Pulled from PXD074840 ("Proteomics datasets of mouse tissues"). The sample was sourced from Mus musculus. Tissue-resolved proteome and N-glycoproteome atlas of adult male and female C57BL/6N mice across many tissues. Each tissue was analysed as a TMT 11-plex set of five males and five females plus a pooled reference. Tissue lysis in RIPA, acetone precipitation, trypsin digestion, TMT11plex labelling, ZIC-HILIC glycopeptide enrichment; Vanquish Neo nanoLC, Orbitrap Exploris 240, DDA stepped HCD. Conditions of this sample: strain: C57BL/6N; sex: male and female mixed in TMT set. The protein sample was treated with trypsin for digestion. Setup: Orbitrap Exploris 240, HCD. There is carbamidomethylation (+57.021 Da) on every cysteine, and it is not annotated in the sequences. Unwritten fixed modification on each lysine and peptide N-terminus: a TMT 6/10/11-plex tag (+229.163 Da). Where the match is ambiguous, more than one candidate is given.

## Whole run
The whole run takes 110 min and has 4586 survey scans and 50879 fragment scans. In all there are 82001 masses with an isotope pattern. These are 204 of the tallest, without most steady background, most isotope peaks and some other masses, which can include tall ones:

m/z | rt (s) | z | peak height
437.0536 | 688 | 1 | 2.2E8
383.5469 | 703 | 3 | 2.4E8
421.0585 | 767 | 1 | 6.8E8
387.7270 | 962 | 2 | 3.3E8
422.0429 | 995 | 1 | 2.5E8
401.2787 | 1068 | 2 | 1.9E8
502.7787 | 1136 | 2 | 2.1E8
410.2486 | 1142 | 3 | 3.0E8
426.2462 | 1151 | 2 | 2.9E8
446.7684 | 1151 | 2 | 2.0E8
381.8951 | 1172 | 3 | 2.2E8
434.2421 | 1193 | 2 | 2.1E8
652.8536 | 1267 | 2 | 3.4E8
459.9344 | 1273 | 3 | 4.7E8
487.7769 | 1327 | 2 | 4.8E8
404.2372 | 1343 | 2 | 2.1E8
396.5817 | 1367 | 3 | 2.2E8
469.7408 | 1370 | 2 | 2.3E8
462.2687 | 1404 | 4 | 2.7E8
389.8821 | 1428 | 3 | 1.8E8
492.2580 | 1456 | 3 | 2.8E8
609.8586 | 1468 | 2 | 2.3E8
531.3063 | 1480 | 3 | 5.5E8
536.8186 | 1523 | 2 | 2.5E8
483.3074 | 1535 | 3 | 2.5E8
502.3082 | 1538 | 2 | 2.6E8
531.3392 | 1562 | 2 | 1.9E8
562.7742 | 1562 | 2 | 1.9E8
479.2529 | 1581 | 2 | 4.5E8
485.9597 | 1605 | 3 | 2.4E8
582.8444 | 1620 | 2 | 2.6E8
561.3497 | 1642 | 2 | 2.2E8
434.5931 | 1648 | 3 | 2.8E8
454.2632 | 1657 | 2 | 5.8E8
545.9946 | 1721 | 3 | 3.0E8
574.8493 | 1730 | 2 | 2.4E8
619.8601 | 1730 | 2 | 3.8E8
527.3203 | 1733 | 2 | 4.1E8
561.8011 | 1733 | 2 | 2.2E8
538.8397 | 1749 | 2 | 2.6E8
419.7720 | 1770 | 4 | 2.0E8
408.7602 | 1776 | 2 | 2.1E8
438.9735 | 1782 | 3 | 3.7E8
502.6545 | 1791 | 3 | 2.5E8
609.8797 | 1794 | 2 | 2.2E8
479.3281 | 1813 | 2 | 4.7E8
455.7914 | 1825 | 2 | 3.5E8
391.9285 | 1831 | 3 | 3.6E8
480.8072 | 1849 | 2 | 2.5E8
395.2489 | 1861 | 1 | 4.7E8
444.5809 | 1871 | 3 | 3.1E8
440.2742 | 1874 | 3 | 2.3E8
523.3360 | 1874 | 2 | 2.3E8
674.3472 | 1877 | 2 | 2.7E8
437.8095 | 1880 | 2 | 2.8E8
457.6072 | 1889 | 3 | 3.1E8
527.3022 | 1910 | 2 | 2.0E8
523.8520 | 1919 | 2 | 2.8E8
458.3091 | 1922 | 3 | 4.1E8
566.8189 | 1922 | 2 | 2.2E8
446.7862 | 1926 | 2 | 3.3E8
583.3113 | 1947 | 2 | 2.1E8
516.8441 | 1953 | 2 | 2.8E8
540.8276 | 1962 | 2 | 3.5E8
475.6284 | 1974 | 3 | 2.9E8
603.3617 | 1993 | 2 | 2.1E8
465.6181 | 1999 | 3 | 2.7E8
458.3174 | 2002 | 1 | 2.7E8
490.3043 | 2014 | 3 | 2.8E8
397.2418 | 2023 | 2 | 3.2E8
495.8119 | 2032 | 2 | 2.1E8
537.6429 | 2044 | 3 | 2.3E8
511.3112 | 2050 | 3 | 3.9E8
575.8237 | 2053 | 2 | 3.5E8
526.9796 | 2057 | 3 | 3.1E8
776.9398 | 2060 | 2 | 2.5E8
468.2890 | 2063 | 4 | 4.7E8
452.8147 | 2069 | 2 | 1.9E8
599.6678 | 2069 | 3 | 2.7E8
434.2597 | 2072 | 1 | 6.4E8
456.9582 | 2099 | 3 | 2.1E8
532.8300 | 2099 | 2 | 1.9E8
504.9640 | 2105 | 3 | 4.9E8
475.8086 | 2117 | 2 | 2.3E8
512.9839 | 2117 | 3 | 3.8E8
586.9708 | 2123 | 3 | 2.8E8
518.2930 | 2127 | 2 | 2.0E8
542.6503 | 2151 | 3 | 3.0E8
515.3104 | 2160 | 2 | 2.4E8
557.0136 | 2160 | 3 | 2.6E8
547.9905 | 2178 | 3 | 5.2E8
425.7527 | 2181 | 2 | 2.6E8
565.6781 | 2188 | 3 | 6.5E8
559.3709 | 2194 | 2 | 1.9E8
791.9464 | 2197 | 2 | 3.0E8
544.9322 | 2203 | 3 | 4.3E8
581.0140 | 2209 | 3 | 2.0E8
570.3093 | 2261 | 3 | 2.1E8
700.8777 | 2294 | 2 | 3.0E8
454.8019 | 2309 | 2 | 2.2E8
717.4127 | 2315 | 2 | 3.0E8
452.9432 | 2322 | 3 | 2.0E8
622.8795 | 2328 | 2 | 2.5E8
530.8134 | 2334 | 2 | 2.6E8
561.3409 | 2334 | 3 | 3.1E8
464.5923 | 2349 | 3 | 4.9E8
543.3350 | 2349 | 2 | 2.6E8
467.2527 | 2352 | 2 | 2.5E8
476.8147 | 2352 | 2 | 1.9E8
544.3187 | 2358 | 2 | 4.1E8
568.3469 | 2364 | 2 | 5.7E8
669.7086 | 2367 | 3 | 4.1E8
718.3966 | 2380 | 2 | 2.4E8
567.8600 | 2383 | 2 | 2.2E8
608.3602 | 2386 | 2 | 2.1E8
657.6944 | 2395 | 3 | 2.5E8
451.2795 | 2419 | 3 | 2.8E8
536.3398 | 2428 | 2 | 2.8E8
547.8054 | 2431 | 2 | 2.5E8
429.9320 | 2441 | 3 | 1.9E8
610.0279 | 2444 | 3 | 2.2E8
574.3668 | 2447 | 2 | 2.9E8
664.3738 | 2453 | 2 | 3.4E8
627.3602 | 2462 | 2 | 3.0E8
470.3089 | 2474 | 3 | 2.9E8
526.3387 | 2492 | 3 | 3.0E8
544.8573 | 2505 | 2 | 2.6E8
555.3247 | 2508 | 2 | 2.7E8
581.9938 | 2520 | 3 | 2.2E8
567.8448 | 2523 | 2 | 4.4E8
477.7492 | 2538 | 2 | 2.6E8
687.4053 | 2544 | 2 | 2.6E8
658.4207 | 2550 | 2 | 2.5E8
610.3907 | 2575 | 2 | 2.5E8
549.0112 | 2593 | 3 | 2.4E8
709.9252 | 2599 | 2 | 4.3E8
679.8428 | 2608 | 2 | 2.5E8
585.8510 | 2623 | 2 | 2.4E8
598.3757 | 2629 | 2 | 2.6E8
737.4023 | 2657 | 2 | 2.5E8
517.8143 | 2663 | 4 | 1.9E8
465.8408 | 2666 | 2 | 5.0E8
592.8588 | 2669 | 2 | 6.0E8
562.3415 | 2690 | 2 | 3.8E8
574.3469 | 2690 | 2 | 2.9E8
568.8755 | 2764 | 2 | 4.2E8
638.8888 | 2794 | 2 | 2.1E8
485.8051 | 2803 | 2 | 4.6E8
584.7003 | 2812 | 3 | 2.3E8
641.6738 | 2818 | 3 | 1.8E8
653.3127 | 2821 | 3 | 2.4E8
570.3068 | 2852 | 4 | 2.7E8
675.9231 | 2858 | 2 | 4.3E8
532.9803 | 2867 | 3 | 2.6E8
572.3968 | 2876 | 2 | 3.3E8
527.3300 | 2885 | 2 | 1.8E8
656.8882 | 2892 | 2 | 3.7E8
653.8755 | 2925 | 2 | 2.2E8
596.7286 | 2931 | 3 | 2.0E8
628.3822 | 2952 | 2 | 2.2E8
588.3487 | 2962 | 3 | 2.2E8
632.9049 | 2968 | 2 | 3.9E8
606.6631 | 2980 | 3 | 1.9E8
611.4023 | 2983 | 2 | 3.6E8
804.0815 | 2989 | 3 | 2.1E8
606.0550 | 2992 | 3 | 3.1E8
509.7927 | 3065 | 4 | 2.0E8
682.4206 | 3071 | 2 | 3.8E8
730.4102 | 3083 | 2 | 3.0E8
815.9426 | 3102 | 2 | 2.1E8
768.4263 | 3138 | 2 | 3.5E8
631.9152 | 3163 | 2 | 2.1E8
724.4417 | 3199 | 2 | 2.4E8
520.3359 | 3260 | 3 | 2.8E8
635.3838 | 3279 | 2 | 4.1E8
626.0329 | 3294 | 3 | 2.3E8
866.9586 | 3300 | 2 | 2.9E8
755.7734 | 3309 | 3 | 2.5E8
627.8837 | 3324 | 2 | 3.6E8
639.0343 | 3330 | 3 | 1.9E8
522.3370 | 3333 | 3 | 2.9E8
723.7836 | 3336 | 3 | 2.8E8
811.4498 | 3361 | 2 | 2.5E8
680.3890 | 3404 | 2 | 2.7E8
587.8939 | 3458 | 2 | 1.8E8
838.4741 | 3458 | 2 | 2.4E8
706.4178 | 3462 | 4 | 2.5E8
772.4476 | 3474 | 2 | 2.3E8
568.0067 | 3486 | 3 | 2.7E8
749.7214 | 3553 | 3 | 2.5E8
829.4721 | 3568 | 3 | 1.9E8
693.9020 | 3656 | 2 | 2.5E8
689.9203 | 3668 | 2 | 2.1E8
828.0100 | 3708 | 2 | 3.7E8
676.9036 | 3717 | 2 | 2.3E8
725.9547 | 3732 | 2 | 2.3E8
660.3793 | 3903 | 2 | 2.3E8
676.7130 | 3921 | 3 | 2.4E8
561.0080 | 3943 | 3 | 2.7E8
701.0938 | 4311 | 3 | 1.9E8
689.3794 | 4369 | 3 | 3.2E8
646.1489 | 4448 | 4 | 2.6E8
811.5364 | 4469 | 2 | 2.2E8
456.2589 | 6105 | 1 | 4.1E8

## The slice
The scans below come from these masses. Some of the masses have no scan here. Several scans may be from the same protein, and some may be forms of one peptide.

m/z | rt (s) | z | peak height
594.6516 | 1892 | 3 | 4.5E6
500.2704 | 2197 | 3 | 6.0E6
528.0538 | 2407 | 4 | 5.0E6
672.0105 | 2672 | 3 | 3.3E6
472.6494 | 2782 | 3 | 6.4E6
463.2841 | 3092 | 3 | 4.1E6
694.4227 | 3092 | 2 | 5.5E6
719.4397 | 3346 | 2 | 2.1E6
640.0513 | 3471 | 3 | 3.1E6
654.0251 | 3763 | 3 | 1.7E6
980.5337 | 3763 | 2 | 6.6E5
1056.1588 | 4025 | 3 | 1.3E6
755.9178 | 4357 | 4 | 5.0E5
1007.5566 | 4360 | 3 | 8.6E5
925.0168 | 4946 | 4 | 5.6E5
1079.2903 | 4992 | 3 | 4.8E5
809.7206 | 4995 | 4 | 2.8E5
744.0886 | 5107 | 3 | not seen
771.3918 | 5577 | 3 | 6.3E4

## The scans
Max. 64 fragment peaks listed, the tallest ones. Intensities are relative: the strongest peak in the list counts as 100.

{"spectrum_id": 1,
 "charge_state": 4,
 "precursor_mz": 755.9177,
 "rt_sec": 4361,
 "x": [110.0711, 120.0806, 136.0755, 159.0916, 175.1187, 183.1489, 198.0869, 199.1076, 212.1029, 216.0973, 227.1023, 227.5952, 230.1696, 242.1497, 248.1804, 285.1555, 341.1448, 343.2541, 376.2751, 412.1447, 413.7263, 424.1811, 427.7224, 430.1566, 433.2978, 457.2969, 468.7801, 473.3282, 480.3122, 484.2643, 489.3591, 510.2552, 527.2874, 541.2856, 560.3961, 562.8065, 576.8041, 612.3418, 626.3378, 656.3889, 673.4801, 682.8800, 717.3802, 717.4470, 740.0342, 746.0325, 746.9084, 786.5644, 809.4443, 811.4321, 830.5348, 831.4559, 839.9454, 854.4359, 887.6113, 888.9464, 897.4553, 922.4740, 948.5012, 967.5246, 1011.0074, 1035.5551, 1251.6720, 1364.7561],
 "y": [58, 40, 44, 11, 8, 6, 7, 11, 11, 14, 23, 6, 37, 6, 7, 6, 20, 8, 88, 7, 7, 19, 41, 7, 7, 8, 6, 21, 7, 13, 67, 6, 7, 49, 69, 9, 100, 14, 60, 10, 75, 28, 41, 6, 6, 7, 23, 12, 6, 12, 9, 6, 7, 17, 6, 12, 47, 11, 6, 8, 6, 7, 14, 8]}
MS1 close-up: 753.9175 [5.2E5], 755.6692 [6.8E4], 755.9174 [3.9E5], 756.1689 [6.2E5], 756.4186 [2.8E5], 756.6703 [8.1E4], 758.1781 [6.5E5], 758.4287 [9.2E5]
Ranked matches:
#1 MAAVDHINAVLQEGDPENTLLALK	99%
From: Ras GTPase-activating-like protein IQGAP2 (Iqgap2, Q3UQ44)
Peak annotations: 576.8041 -> b9++, 376.2751 -> y1, 673.4801 -> y4, 560.3961 -> y3, 489.3591 -> y2, 626.3378 -> b10++, 110.0711 -> imm(H), 541.2856 -> b8++, 897.4553 -> b15++, 427.7224 -> b6++, 717.3802 -> b5, 230.1696 -> intact tag, 682.8800 -> b11++, 227.1023 -> int PE, 746.9084 -> b12++, 341.1448 -> int PEN, 854.4359 -> b6, 216.0973 -> int NT, 1251.6720 -> b10, 484.2643 -> b7++, 811.4321 -> b13++, 888.9464 -> b15-NH3++, 786.5644 -> y5, 199.1076 -> int PE-CO, 1364.7561 -> b11, 967.5246 -> b7, 198.0869 -> int NT-H2O, 839.9454 -> b14++, 430.1566 -> int QEGD, 887.6113 -> y6, 285.1555 -> int NAV, 242.1497 -> int LQ

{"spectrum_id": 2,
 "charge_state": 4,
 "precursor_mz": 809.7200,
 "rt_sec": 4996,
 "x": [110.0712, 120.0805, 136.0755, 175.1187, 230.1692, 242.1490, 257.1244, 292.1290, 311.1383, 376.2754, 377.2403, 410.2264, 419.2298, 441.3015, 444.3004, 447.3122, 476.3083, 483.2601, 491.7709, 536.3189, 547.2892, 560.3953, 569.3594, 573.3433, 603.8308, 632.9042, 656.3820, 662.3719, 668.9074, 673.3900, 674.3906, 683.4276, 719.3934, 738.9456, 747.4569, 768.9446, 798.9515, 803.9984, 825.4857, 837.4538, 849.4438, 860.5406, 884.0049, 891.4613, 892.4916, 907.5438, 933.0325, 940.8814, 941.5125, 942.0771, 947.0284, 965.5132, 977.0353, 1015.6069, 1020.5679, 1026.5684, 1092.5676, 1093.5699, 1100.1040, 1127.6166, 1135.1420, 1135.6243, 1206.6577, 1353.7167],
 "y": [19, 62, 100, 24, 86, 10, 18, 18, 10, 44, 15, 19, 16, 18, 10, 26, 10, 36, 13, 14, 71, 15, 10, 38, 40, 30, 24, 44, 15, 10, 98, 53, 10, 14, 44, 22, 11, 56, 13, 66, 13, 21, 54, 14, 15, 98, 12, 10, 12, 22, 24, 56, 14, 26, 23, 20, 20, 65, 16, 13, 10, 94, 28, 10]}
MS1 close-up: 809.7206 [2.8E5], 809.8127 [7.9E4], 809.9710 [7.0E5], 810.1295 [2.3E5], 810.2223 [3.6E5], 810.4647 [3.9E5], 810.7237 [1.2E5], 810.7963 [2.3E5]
Ranked matches:
#1 TLETYQQLFYLLQTKPSYLAK	99%
From: Ras GTPase-activating-like protein IQGAP2 (Iqgap2, Q3UQ44)
Peak annotations: 136.0755 -> imm(Y), 674.3906 -> b4, 907.5438 -> y6, 230.1692 -> intact tag, 837.4538 -> b5, 1093.5699 -> b7, 120.0805 -> imm(F), 965.5132 -> b6, 803.9984 -> y10++, 683.4276 -> y8++, 747.4569 -> y9++, 376.2754 -> y1, 573.3433 -> b3, 632.9042 -> y7++, 1206.6577 -> b8, 447.3122 -> y2, 1015.6069 -> y13++, 656.3820 -> b4-H2O, 942.0771 -> y12++, 860.5406 -> y11++, 292.1290 -> int YQ, 257.1244 -> int QQ, 560.3953 -> y3, 738.9456 -> y9-NH3++, 311.1383 -> int FY, 242.1490 -> int QL, 1353.7167 -> b9, 444.3004 -> b2
Looks chimeric with: FVADGIFKAELNEFLTR/3 at m/z 810.13, with 175.1187 -> y1, 476.3083 -> b2, 536.3189 -> y4, 662.3719 -> b4, 719.3934 -> b5, 892.4916 -> y7, 1092.5676 -> y9

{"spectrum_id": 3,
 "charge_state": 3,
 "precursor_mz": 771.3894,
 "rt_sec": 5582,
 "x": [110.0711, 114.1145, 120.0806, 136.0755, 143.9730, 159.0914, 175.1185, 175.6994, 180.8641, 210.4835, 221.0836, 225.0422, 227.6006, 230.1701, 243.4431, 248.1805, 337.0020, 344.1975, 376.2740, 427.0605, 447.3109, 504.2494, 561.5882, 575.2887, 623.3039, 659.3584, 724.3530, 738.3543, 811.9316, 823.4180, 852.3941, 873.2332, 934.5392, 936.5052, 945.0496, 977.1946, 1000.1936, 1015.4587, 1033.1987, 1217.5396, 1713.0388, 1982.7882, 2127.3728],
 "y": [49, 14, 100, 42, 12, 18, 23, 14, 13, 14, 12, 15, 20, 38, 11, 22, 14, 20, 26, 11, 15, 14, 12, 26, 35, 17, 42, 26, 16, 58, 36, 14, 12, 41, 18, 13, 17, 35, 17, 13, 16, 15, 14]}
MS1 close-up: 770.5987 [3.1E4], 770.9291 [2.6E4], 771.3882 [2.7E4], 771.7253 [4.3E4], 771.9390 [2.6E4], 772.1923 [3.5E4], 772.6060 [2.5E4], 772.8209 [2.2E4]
Ranked matches:
#1 FMDTVIFTLYNYASNQR	99%
From: Ras GTPase-activating-like protein IQGAP2 (Iqgap2, Q3UQ44)
Peak annotations: 120.0806 -> imm(F), 823.4180 -> b5, 724.3530 -> b4, 136.0755 -> imm(Y), 936.5052 -> b6, 230.1701 -> intact tag, 852.3941 -> y7, 1015.4587 -> y8, 623.3039 -> b3, 575.2887 -> y5, 738.3543 -> y6, 175.1185 -> y1, 504.2494 -> y4

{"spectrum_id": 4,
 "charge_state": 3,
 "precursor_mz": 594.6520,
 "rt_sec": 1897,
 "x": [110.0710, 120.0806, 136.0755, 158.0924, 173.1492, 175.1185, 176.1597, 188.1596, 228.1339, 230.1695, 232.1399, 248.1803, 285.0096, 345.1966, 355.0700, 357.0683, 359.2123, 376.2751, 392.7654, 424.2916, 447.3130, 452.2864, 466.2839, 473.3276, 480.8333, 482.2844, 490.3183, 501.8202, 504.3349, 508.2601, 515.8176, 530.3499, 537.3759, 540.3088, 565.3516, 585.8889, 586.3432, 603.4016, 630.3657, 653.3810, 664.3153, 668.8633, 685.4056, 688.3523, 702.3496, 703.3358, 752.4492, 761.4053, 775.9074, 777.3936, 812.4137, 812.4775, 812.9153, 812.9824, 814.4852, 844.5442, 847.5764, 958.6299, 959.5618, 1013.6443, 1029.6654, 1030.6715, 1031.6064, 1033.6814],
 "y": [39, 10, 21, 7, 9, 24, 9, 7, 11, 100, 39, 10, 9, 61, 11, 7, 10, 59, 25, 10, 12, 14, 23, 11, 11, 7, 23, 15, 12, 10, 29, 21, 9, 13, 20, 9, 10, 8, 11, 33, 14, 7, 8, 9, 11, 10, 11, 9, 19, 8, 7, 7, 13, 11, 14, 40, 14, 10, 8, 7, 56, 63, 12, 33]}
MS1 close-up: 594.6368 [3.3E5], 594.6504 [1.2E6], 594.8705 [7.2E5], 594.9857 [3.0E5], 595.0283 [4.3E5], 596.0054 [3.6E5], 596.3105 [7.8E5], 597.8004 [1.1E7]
Ranked matches:
#1 YDVKDGEAVDGR	90%
From: Ras GTPase-activating-like protein IQGAP2 (Iqgap2, Q3UQ44)
Peak annotations: 230.1695 -> intact tag, 232.1399 -> y2, 175.1185 -> y1, 136.0755 -> imm(Y), 775.9074 -> b10++, 540.3088 -> b5++, 703.3358 -> y7, 508.2601 -> b2, 668.8633 -> b8++, 158.0924 -> y1-NH3

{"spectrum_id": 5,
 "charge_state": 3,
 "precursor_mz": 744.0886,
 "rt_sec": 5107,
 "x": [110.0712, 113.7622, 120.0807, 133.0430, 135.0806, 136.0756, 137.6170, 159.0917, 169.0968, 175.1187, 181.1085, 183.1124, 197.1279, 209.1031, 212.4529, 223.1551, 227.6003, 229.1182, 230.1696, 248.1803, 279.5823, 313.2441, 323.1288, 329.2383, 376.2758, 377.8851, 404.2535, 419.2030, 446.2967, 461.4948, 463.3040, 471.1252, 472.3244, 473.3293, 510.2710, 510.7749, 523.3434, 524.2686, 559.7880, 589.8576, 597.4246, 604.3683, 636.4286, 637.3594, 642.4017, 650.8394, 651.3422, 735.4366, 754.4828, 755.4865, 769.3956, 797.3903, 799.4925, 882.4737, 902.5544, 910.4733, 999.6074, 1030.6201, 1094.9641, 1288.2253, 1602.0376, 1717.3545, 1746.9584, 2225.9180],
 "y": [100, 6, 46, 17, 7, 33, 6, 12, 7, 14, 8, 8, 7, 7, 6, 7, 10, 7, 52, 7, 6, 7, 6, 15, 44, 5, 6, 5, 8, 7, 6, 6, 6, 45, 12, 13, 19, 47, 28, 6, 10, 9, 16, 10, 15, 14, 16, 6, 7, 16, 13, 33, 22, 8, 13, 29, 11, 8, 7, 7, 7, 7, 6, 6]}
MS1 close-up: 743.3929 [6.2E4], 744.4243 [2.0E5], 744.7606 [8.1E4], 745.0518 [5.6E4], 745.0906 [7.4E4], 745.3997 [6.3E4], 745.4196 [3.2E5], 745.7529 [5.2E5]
Ranked matches:
#1 MIYCIHALSLYLFK	99%
From: Ras GTPase-activating-like protein IQGAP2 (Iqgap2, Q3UQ44)
Peak annotations: 110.0712 -> imm(H), 230.1696 -> intact tag, 524.2686 -> b6++, 120.0807 -> imm(F), 376.2758 -> y1, 797.3903 -> b4, 136.0756 -> imm(Y), 910.4733 -> b5, 559.7880 -> b7++, 799.4925 -> y4, 523.3434 -> y2, 133.0430 -> imm(C(cam)), 651.3422 -> b9-H2O++ isotope, 636.4286 -> y3, 650.8394 -> b9-H2O++, 769.3956 -> a4, 999.6074 -> y6, 637.3594 -> b3, 181.1085 -> int HA-CO, 446.2967 -> a2, 882.4737 -> a5, 209.1031 -> int HA

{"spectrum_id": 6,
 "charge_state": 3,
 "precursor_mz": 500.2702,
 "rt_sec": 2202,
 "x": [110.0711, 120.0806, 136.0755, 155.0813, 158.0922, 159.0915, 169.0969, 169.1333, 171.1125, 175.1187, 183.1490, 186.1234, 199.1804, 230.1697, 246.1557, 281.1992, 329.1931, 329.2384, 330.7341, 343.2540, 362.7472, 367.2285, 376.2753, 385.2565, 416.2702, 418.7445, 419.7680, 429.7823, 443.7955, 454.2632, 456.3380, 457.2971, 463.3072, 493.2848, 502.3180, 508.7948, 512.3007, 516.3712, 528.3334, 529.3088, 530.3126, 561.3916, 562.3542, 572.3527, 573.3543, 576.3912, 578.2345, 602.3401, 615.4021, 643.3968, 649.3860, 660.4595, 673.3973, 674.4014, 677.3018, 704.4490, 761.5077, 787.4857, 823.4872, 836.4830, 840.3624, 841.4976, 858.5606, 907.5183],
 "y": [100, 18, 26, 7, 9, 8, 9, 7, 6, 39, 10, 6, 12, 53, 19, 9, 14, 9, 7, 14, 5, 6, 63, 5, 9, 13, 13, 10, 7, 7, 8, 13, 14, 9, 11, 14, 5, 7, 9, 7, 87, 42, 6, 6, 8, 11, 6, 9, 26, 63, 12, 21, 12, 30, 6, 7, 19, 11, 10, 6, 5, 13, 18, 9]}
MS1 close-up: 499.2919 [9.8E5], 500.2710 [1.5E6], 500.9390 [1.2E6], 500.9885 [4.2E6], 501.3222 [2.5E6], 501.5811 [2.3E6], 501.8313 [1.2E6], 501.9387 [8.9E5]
Ranked matches:
#1 HTDNTVQWLR	90%
From: Ras GTPase-activating-like protein IQGAP2 (Iqgap2, Q3UQ44)
Peak annotations: 110.0711 -> imm(H), 230.1697 -> intact tag, 175.1187 -> y1, 602.3401 -> y4, 158.0922 -> y1-NH3, 159.0915 -> imm(W), 367.2285 -> b1
Looks chimeric with: LIHEGGAHIYVCGDAR/4 at m/z 500.01, with 246.1557 -> y2, 456.3380 -> b2, 578.2345 -> y5, 677.3018 -> y6, 836.4830 -> b6, 840.3624 -> y7, 907.5183 -> b7

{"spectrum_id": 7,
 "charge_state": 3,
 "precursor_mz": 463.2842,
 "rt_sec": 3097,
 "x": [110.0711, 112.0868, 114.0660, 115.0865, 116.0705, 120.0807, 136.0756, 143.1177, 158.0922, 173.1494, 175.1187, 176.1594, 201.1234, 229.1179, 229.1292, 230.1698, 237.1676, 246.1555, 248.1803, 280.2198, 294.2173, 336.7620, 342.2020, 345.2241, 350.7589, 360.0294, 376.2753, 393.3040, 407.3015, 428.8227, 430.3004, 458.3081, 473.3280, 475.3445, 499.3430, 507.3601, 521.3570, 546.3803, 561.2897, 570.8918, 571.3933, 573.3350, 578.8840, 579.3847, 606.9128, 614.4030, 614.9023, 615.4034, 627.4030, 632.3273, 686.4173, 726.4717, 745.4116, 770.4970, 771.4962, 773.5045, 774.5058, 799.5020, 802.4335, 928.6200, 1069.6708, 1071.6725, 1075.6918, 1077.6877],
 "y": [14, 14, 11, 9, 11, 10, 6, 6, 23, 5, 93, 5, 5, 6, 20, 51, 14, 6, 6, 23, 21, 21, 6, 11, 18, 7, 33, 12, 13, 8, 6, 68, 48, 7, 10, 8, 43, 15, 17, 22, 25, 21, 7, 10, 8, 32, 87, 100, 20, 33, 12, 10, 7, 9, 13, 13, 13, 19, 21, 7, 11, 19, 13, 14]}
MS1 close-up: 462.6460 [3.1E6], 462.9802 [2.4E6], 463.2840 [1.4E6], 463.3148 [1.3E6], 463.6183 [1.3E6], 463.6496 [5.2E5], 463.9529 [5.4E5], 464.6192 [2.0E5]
Ranked matches:
#1 AMEAIGLPK	90%
From: Ras GTPase-activating-like protein IQGAP2 (Iqgap2, Q3UQ44)
Peak annotations: 230.1698 -> intact tag, 473.3280 -> y2, 632.3273 -> b4, 376.2753 -> y1, 802.4335 -> b6, 561.2897 -> b3, 237.1676 -> y2++, 745.4116 -> b5
Looks chimeric with: KLLDIVAR/3 at m/z 462.65, with 175.1187 -> y1, 246.1555 -> y2, 345.2241 -> y3, 458.3081 -> y4, 573.3350 -> y5, 686.4173 -> y6, 799.5020 -> y7, 928.6200 -> b4

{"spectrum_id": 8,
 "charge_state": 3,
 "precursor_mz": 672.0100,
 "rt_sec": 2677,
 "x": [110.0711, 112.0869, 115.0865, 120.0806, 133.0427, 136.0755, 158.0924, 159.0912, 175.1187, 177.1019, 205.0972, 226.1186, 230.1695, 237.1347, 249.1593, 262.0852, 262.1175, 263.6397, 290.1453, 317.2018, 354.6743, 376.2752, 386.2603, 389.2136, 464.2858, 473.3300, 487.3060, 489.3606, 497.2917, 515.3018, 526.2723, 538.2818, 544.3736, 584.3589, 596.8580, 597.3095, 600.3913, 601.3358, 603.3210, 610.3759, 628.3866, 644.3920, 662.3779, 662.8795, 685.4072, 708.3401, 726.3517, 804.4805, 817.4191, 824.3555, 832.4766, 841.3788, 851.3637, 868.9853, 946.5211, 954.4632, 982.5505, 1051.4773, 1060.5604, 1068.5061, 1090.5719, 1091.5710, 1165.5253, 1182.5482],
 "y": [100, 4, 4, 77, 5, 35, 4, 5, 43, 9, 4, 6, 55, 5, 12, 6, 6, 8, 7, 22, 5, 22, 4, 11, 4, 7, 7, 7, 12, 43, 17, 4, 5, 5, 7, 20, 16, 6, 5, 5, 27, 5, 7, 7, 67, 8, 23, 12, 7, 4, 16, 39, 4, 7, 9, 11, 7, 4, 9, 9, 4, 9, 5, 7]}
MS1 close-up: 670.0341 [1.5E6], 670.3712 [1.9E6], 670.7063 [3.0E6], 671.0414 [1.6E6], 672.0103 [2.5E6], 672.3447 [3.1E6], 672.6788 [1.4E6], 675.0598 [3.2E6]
Ranked matches:
#1 SPTIGFNNLDEAHVDR	99%
From: Ras GTPase-activating-like protein IQGAP2 (Iqgap2, Q3UQ44)
Peak annotations: 110.0711 -> imm(H), 120.0806 -> imm(F), 685.4072 -> b5, 230.1695 -> intact tag, 515.3018 -> b3, 175.1187 -> y1, 841.3788 -> y7, 628.3866 -> b4, 726.3517 -> y6, 317.2018 -> b1, 597.3095 -> y5, 526.2723 -> y4, 832.4766 -> b6, 600.3913 -> a4, 497.2917 -> b3-H2O, 804.4805 -> a6, 389.2136 -> y3, 954.4632 -> y8, 1068.5061 -> y9, 946.5211 -> b7, 177.1019 -> int GF-CO, 1060.5604 -> b8, 263.6397 -> y4++, 708.3401 -> y6-H2O, 487.3060 -> a3, 1182.5482 -> y10, 290.1453 -> y2, 262.1175 -> int FN, 610.3759 -> b4-H2O, 237.1347 -> int HV, 1165.5253 -> y10-NH3, 354.6743 -> y6-H2O++, 1051.4773 -> y9-NH3, 158.0924 -> y1-NH3, 205.0972 -> int GF, 824.3555 -> y7-NH3, 386.2603 -> a2, 112.0869 -> imm(R-NH3)

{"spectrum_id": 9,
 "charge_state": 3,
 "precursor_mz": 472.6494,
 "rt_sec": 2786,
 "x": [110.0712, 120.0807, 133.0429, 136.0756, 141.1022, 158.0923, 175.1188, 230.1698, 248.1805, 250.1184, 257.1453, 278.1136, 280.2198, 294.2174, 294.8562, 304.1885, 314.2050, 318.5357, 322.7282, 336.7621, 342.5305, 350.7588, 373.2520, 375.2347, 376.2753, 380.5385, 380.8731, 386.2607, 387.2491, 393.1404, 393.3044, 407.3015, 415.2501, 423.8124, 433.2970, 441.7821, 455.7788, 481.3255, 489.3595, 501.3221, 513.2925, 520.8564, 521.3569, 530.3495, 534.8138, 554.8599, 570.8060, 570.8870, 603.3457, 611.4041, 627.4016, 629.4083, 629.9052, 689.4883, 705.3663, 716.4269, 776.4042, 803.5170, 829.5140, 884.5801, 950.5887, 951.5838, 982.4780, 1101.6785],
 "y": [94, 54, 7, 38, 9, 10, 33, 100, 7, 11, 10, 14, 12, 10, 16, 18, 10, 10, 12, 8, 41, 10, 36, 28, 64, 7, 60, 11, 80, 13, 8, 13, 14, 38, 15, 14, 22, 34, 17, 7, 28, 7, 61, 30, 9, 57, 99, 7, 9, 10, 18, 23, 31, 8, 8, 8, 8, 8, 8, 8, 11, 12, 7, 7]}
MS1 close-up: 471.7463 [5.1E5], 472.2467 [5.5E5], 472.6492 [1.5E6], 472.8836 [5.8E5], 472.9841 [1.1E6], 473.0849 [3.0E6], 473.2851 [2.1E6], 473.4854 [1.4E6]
Ranked matches:
#1 KLIIDVTR	90%
From: Ras GTPase-activating-like protein IQGAP2 (Iqgap2, Q3UQ44)
Peak annotations: 230.1698 -> intact tag, 521.3569 -> b5++, 175.1188 -> y1, 375.2347 -> y3, 407.3015 -> b3++, 350.7588 -> b2++, 294.2174 -> b1++, 158.0923 -> y1-NH3, 603.3457 -> y5, 716.4269 -> y6, 829.5140 -> y7, 570.8870 -> b6++

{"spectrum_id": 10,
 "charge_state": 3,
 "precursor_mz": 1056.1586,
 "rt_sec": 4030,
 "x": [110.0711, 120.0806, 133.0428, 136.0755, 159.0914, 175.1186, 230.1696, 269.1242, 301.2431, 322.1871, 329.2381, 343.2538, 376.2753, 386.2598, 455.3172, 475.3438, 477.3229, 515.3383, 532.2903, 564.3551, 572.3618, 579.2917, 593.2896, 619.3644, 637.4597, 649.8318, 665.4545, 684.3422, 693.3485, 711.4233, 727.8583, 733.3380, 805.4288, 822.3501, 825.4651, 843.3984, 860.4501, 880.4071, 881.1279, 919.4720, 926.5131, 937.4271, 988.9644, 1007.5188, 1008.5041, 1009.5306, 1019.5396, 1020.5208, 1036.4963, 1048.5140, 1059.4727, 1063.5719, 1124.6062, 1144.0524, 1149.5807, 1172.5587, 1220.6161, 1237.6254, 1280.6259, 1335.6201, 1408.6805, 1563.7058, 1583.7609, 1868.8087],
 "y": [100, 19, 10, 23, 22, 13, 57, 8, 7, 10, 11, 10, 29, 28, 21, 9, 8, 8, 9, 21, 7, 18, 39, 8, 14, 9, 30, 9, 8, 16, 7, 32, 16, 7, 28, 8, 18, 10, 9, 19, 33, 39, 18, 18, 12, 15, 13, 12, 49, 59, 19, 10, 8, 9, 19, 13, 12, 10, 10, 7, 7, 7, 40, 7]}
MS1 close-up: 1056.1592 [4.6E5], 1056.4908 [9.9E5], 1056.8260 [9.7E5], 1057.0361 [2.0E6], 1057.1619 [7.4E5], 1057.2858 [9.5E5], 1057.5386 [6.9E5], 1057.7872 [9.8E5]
Ranked matches:
#1 LFEGENEHLSSMNNYLSETYQEFR	99%
From: Ras GTPase-activating-like protein IQGAP2 (Iqgap2, Q3UQ44)
Peak annotations: 110.0711 -> imm(H), 1048.5140 -> b7, 230.1696 -> intact tag, 593.2896 -> b8++, 136.0755 -> imm(Y), 120.0806 -> imm(F), 1059.4727 -> y8, 919.4720 -> b6, 579.2917 -> y4, 805.4288 -> b5, 1172.5587 -> y9, 175.1186 -> y1, 1020.5208 -> a7, 343.2538 -> b1, 322.1871 -> y2, 684.3422 -> b10-H2O++, 649.8318 -> b9++, 693.3485 -> b10++, 843.3984 -> y6, 619.3644 -> b3, 727.8583 -> b11-H2O++, 1335.6201 -> y10, 1563.7058 -> y12, 1868.8087 -> y15

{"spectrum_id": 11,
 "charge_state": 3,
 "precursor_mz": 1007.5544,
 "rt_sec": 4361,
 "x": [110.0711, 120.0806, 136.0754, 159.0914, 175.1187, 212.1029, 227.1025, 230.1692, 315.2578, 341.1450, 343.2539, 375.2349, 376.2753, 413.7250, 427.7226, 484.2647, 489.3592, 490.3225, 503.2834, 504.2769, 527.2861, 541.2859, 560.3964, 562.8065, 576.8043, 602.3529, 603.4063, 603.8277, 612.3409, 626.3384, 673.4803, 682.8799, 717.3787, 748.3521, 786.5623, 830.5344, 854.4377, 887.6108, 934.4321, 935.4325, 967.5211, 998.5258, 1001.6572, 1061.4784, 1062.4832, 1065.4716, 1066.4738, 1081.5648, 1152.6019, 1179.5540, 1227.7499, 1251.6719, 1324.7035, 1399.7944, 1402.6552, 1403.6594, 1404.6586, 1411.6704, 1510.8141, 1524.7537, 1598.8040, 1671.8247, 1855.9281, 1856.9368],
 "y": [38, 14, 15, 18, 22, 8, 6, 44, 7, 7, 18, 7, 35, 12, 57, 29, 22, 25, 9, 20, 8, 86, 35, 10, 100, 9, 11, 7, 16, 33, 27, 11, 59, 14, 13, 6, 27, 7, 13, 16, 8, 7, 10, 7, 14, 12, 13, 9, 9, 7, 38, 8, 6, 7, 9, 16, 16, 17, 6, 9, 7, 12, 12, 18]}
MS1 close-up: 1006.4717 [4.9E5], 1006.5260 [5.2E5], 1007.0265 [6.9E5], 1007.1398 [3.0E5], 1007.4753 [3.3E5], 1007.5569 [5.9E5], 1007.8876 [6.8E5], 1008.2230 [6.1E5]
The same neutral mass as scan 1, at another charge and at about the same time. The peaks in common include that scan's b10++, b11++, y1, y2, y3, y4, y5 and y6.
Ranked matches:
#1 MAAVDHINAVLQEGDPENTLLALK	99%
From: Ras GTPase-activating-like protein IQGAP2 (Iqgap2, Q3UQ44)
Peak annotations: 576.8043 -> b9++, 541.2859 -> b8++, 717.3787 -> b5, 427.7226 -> b6++, 230.1692 -> intact tag, 110.0711 -> imm(H), 1227.7499 -> y9, 560.3964 -> y3, 376.2753 -> y1, 626.3384 -> b10++, 484.2647 -> b7++, 854.4377 -> b6, 673.4803 -> y4, 489.3592 -> y2, 786.5623 -> y5, 682.8799 -> b11++, 1001.6572 -> y7, 602.3529 -> b4, 1152.6019 -> b9, 503.2834 -> b3, 1081.5648 -> b8, 1251.6719 -> b10, 967.5211 -> b7, 887.6108 -> y6, 341.1450 -> int PEN, 1399.7944 -> y11, 227.1025 -> int PE

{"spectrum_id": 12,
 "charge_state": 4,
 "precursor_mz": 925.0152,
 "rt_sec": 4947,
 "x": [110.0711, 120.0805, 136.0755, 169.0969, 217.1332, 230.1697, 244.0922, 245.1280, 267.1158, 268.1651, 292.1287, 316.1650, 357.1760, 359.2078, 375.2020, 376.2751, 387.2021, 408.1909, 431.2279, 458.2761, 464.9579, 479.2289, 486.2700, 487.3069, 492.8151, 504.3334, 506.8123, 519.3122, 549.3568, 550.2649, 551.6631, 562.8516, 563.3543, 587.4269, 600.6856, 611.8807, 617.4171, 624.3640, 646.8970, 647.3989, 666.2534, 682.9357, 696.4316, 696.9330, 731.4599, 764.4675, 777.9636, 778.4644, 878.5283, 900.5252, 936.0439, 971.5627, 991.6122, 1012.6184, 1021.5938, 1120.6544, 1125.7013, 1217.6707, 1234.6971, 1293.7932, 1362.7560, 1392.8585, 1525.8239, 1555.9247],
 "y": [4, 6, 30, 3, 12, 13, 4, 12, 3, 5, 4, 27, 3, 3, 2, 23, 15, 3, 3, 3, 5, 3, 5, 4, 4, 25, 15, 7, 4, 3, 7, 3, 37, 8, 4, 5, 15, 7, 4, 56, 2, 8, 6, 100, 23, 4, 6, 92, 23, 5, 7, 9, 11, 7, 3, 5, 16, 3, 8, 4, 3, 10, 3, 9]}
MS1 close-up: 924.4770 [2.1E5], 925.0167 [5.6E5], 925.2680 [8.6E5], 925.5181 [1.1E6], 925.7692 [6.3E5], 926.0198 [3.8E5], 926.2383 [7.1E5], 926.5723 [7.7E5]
Ranked matches:
#1 KPEAQLPAVYPFAAVMYQNELFNLQK	99%
From: Ras GTPase-activating-like protein IQGAP2 (Iqgap2, Q3UQ44)
Peak annotations: 696.9330 -> b9++, 778.4644 -> b10++, 647.3989 -> b8++, 563.3543 -> b6++, 136.0755 -> imm(Y), 316.1650 -> int PFA, 504.3334 -> y2, 376.2751 -> y1, 878.5283 -> y5, 731.4599 -> y4, 1125.7013 -> b6, 387.2021 -> int PFAA, 506.8123 -> b5++, 617.4171 -> y3, 230.1697 -> intact tag, 245.1280 -> int PF, 217.1332 -> int PF-CO, 991.6122 -> y6, 1392.8585 -> b9, 1555.9247 -> b10, 971.5627 -> b14++, 1234.6971 -> y8, 587.4269 -> b1, 1012.6184 -> b5, 936.0439 -> b13++, 120.0805 -> imm(F), 1120.6544 -> y7, 900.5252 -> b12++, 268.1651 -> int PAV, 611.8807 -> b7++, 486.2700 -> int PFAAV, 292.1287 -> int YQ, 487.3069 -> y2-NH3, 1293.7932 -> b8, 244.0922 -> int NE, 479.2289 -> int YPFA, 169.0969 -> int PA, 1525.8239 -> y10, 1362.7560 -> y9, 431.2279 -> int PAVY, 357.1760 -> int NEL, 408.1909 -> int YPF, 1217.6707 -> y8-NH3, 375.2020 -> int LFN

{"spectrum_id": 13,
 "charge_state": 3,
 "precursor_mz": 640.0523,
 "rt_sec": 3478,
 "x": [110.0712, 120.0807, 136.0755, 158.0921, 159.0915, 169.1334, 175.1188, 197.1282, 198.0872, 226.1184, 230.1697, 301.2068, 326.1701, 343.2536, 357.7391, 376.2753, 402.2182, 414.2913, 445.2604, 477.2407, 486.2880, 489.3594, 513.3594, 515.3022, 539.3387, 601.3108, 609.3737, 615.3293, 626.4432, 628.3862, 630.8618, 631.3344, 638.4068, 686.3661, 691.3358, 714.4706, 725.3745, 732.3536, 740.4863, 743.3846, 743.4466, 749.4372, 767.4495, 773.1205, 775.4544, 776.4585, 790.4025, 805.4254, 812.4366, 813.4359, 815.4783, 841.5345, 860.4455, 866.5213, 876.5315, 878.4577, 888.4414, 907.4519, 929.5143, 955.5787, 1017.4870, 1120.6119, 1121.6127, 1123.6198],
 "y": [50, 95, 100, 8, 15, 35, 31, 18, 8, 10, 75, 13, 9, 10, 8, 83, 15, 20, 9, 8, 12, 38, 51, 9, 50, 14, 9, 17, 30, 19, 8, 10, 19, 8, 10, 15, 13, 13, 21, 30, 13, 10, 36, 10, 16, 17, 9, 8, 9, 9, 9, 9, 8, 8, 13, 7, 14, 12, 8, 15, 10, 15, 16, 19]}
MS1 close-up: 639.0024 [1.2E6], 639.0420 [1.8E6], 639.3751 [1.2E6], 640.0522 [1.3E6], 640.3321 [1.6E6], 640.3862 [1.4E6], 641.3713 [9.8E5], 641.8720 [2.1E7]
Ranked matches:
#1 ALVINTNPVEVYK	99%
From: Ras GTPase-activating-like protein IQGAP2 (Iqgap2, Q3UQ44)
Peak annotations: 136.0755 -> imm(Y), 376.2753 -> y1, 230.1697 -> intact tag, 513.3594 -> b3, 539.3387 -> y2, 767.4495 -> y4, 626.4432 -> b4, 740.4863 -> b5, 414.2913 -> b2, 638.4068 -> y3, 955.5787 -> b7, 301.2068 -> b1, 749.4372 -> y4-H2O, 326.1701 -> int PVE, 841.5345 -> b6, 866.5213 -> y5

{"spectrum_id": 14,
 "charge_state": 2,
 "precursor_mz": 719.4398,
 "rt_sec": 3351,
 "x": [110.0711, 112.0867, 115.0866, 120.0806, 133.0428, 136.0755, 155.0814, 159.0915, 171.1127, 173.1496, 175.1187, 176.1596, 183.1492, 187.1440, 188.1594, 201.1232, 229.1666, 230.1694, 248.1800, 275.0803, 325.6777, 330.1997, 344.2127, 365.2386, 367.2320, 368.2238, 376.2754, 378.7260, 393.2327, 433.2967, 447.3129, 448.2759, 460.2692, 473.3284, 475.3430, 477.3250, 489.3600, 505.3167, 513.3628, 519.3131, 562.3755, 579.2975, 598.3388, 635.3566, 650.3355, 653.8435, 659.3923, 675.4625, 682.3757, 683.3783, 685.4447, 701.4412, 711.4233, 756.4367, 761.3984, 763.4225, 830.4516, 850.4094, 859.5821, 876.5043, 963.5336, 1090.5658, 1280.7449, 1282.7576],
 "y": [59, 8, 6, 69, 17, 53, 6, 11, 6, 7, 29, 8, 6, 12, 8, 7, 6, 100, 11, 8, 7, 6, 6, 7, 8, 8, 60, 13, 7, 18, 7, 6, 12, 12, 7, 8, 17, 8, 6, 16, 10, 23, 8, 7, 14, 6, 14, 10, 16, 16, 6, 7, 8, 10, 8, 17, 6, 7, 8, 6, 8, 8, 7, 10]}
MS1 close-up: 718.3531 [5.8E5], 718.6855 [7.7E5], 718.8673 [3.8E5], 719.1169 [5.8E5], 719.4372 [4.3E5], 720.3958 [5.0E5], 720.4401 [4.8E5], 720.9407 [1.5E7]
Ranked matches:
#1 YADALLSVK	99%
From: Ras GTPase-activating-like protein IQGAP2 (Iqgap2, Q3UQ44)
Peak annotations: 230.1694 -> intact tag, 376.2754 -> y1, 136.0755 -> imm(Y), 579.2975 -> b3, 763.4225 -> b5, 650.3355 -> b4, 562.3755 -> y3, 675.4625 -> y4, 859.5821 -> y6, 963.5336 -> b7, 393.2327 -> b1, 475.3430 -> y2, 365.2386 -> a1, 876.5043 -> b6

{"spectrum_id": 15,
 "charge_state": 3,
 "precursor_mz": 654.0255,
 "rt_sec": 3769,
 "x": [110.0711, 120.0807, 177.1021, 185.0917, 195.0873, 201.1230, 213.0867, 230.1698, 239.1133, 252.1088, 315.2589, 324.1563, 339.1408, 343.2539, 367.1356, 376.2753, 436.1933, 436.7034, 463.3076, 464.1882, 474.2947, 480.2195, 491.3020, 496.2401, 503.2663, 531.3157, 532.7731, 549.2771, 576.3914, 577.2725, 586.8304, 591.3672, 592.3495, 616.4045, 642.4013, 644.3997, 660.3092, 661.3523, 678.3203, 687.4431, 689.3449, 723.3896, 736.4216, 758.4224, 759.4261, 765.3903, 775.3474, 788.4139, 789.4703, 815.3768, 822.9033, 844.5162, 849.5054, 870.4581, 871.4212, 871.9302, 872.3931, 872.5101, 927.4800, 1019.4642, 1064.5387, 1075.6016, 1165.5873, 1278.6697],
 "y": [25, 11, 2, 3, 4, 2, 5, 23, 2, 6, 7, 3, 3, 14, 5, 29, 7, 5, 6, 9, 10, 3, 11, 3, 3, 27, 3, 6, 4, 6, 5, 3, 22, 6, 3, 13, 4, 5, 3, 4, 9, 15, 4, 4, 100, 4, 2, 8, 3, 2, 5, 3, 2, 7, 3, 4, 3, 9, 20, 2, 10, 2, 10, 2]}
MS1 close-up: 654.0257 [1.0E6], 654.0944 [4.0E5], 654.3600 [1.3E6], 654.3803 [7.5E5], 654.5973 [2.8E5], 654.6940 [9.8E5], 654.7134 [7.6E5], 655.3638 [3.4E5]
Ranked matches:
#1 EGSWVPPELCLSK	90%
From: Ras GTPase-activating-like protein IQGAP2 (Iqgap2, Q3UQ44)
Peak annotations: 376.2753 -> y1, 230.1698 -> intact tag, 689.3449 -> b4, 788.4139 -> b5, 463.3076 -> y2, 586.8304 -> y8++, 661.3523 -> a4, 736.4216 -> y4, 576.3914 -> y3, 503.2663 -> b3, 849.5054 -> y5, 1075.6016 -> y7
Looks chimeric with: IMGLDLPDGGHLTHGFMTDK/4 at m/z 654.09, with 474.2947 -> b2, 491.3020 -> y2, 531.3157 -> b3, 592.3495 -> y3, 644.3997 -> b4, 723.3896 -> y4, 759.4261 -> b5, 870.4581 -> y5, 872.5101 -> b6, 927.4800 -> y6, 1064.5387 -> y7, 1165.5873 -> y8, 1278.6697 -> y9

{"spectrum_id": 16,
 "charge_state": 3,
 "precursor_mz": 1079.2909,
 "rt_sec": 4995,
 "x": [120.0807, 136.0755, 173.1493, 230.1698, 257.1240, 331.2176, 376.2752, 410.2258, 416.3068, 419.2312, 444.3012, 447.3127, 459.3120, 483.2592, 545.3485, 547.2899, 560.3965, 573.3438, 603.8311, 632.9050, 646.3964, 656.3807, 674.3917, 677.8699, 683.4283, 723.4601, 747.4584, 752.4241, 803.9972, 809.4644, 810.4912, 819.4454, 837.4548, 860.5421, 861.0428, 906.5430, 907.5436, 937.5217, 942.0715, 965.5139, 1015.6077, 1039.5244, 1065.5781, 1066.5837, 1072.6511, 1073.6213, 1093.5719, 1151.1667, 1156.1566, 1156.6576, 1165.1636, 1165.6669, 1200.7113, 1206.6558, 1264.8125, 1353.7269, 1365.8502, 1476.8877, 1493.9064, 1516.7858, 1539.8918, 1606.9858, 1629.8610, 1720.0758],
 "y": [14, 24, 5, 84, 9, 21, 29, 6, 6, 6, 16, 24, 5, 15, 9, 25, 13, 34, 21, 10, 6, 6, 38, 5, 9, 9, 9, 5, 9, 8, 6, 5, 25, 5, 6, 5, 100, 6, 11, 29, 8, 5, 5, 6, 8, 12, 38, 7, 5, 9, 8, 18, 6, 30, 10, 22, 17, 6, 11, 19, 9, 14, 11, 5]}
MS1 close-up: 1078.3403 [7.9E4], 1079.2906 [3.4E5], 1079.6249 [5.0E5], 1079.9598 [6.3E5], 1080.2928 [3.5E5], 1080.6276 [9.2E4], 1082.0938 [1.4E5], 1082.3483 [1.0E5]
Same neutral mass as scan 2, in a different charge state and at about the same time. The peaks in common include that scan's y6, y7++, y8++, y9++, y10++, y11++, y12++ and y13++.
Ranked matches:
#1 TLETYQQLFYLLQTKPSYLAK	99%
From: Ras GTPase-activating-like protein IQGAP2 (Iqgap2, Q3UQ44)
Peak annotations: 907.5436 -> y6, 230.1698 -> intact tag, 674.3917 -> b4, 1093.5719 -> b7, 573.3438 -> b3, 1206.6558 -> b8, 965.5139 -> b6, 376.2752 -> y1, 837.4548 -> b5, 447.3127 -> y2, 136.0755 -> imm(Y), 1353.7269 -> b9, 331.2176 -> b1, 1516.7858 -> b10, 1165.6669 -> b15++ isotope, 1365.8502 -> y8, 444.3012 -> b2, 120.0807 -> imm(F), 1606.9858 -> y10, 560.3965 -> y3, 1073.6213 -> p-NH3+++, 942.0715 -> y12++, 1493.9064 -> y9, 1629.8610 -> b11, 1264.8125 -> y7, 632.9050 -> y7++, 803.9972 -> y10++, 747.4584 -> y9++, 723.4601 -> y4, 683.4283 -> y8++, 257.1240 -> int QQ, 1156.6576 -> b15-NH3++, 545.3485 -> a3, 1165.1636 -> b15++, 1015.6077 -> y13++, 809.4644 -> a5, 656.3807 -> b4-H2O, 1476.8877 -> y9-NH3, 861.0428 -> y11++ isotope, 810.4912 -> y5, 1066.5837 -> a7 isotope, 646.3964 -> a4, 416.3068 -> a2, 937.5217 -> a6, 819.4454 -> b5-H2O, 860.5421 -> y11++, 459.3120 -> int TK, 1065.5781 -> a7, 1720.0758 -> y11, 1156.1566 -> b15-H2O++

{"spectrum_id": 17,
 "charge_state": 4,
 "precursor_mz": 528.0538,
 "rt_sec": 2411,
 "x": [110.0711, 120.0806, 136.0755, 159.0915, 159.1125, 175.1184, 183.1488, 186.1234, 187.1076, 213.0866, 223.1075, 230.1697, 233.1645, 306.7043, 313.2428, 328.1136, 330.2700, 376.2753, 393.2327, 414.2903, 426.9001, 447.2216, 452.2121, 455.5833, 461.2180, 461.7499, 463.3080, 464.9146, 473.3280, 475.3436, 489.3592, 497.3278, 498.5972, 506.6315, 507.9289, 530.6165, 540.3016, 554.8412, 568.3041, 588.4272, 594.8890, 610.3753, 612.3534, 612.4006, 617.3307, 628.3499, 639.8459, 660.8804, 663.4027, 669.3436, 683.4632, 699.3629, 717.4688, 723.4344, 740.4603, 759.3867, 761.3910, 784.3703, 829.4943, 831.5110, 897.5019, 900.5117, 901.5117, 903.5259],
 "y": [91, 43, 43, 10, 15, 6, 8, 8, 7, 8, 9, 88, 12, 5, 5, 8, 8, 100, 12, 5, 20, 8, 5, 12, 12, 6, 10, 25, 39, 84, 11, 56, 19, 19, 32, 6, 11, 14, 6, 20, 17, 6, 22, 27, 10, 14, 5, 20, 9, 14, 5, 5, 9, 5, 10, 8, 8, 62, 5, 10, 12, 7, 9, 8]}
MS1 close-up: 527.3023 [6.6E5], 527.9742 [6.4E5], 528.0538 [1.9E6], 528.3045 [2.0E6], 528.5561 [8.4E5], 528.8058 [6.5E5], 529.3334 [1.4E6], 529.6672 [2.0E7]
Ranked matches:
#1 YFEDHKNEIVK	99%
From: Ras GTPase-activating-like protein IQGAP2 (Iqgap2, Q3UQ44)
Peak annotations: 376.2753 -> y1, 110.0711 -> imm(H), 230.1697 -> intact tag, 475.3436 -> y2, 784.3703 -> b4, 136.0755 -> imm(Y), 120.0806 -> imm(F), 507.9289 -> b8+++, 464.9146 -> b7+++, 588.4272 -> y3, 426.9001 -> b6+++, 594.8890 -> y6++, 669.3436 -> b3, 393.2327 -> b1, 461.2180 -> b5++, 540.3016 -> b2, 831.5110 -> y5, 717.4688 -> y4, 761.3910 -> b8++, 452.2121 -> b5-H2O++, 639.8459 -> b6++

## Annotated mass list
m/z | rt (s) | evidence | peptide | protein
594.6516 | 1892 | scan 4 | YDVKDGEAVDGR | Iqgap2
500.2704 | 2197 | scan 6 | HTDNTVQWLR | Iqgap2
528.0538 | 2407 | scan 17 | YFEDHKNEIVK | Iqgap2
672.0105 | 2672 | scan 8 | SPTIGFNNLDEAHVDR | Iqgap2
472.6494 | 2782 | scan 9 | KLIIDVTR | Iqgap2
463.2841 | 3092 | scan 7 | AMEAIGLPK | Iqgap2
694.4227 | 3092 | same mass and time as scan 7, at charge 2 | AMEAIGLPK | Iqgap2
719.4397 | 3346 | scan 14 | YADALLSVK | Iqgap2
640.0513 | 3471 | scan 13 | ALVINTNPVEVYK | Iqgap2
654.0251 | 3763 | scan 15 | EGSWVPPELCLSK | Iqgap2
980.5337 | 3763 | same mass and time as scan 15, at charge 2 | EGSWVPPELCLSK | Iqgap2
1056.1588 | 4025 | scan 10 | LFEGENEHLSSMNNYLSETYQEFR | Iqgap2
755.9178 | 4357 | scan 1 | MAAVDHINAVLQEGDPENTLLALK | Iqgap2
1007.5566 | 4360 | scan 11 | MAAVDHINAVLQEGDPENTLLALK | Iqgap2
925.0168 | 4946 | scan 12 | KPEAQLPAVYPFAAVMYQNELFNLQK | Iqgap2
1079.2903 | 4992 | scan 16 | TLETYQQLFYLLQTKPSYLAK | Iqgap2
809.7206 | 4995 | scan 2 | TLETYQQLFYLLQTKPSYLAK | Iqgap2
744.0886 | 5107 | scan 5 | MIYCIHALSLYLFK | Iqgap2
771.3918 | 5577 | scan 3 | FMDTVIFTLYNYASNQR | Iqgap2

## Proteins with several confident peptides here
- Scans 1, 2, 3, 4, 5, 6, 7, 8, 9, 10, 11, 12, 13, 14, 15, 16 and 17: 15 peptides of Ras GTPase-activating-like protein IQGAP2 (Iqgap2, Q3UQ44). These scans cover residues 109-127, 145-158, 304-353, 396-420, 619-631, 746-756, 881-901, 914-930, 997-1009, 1153-1176, 1286-1297 and 1305-1312 of its 1575 residues.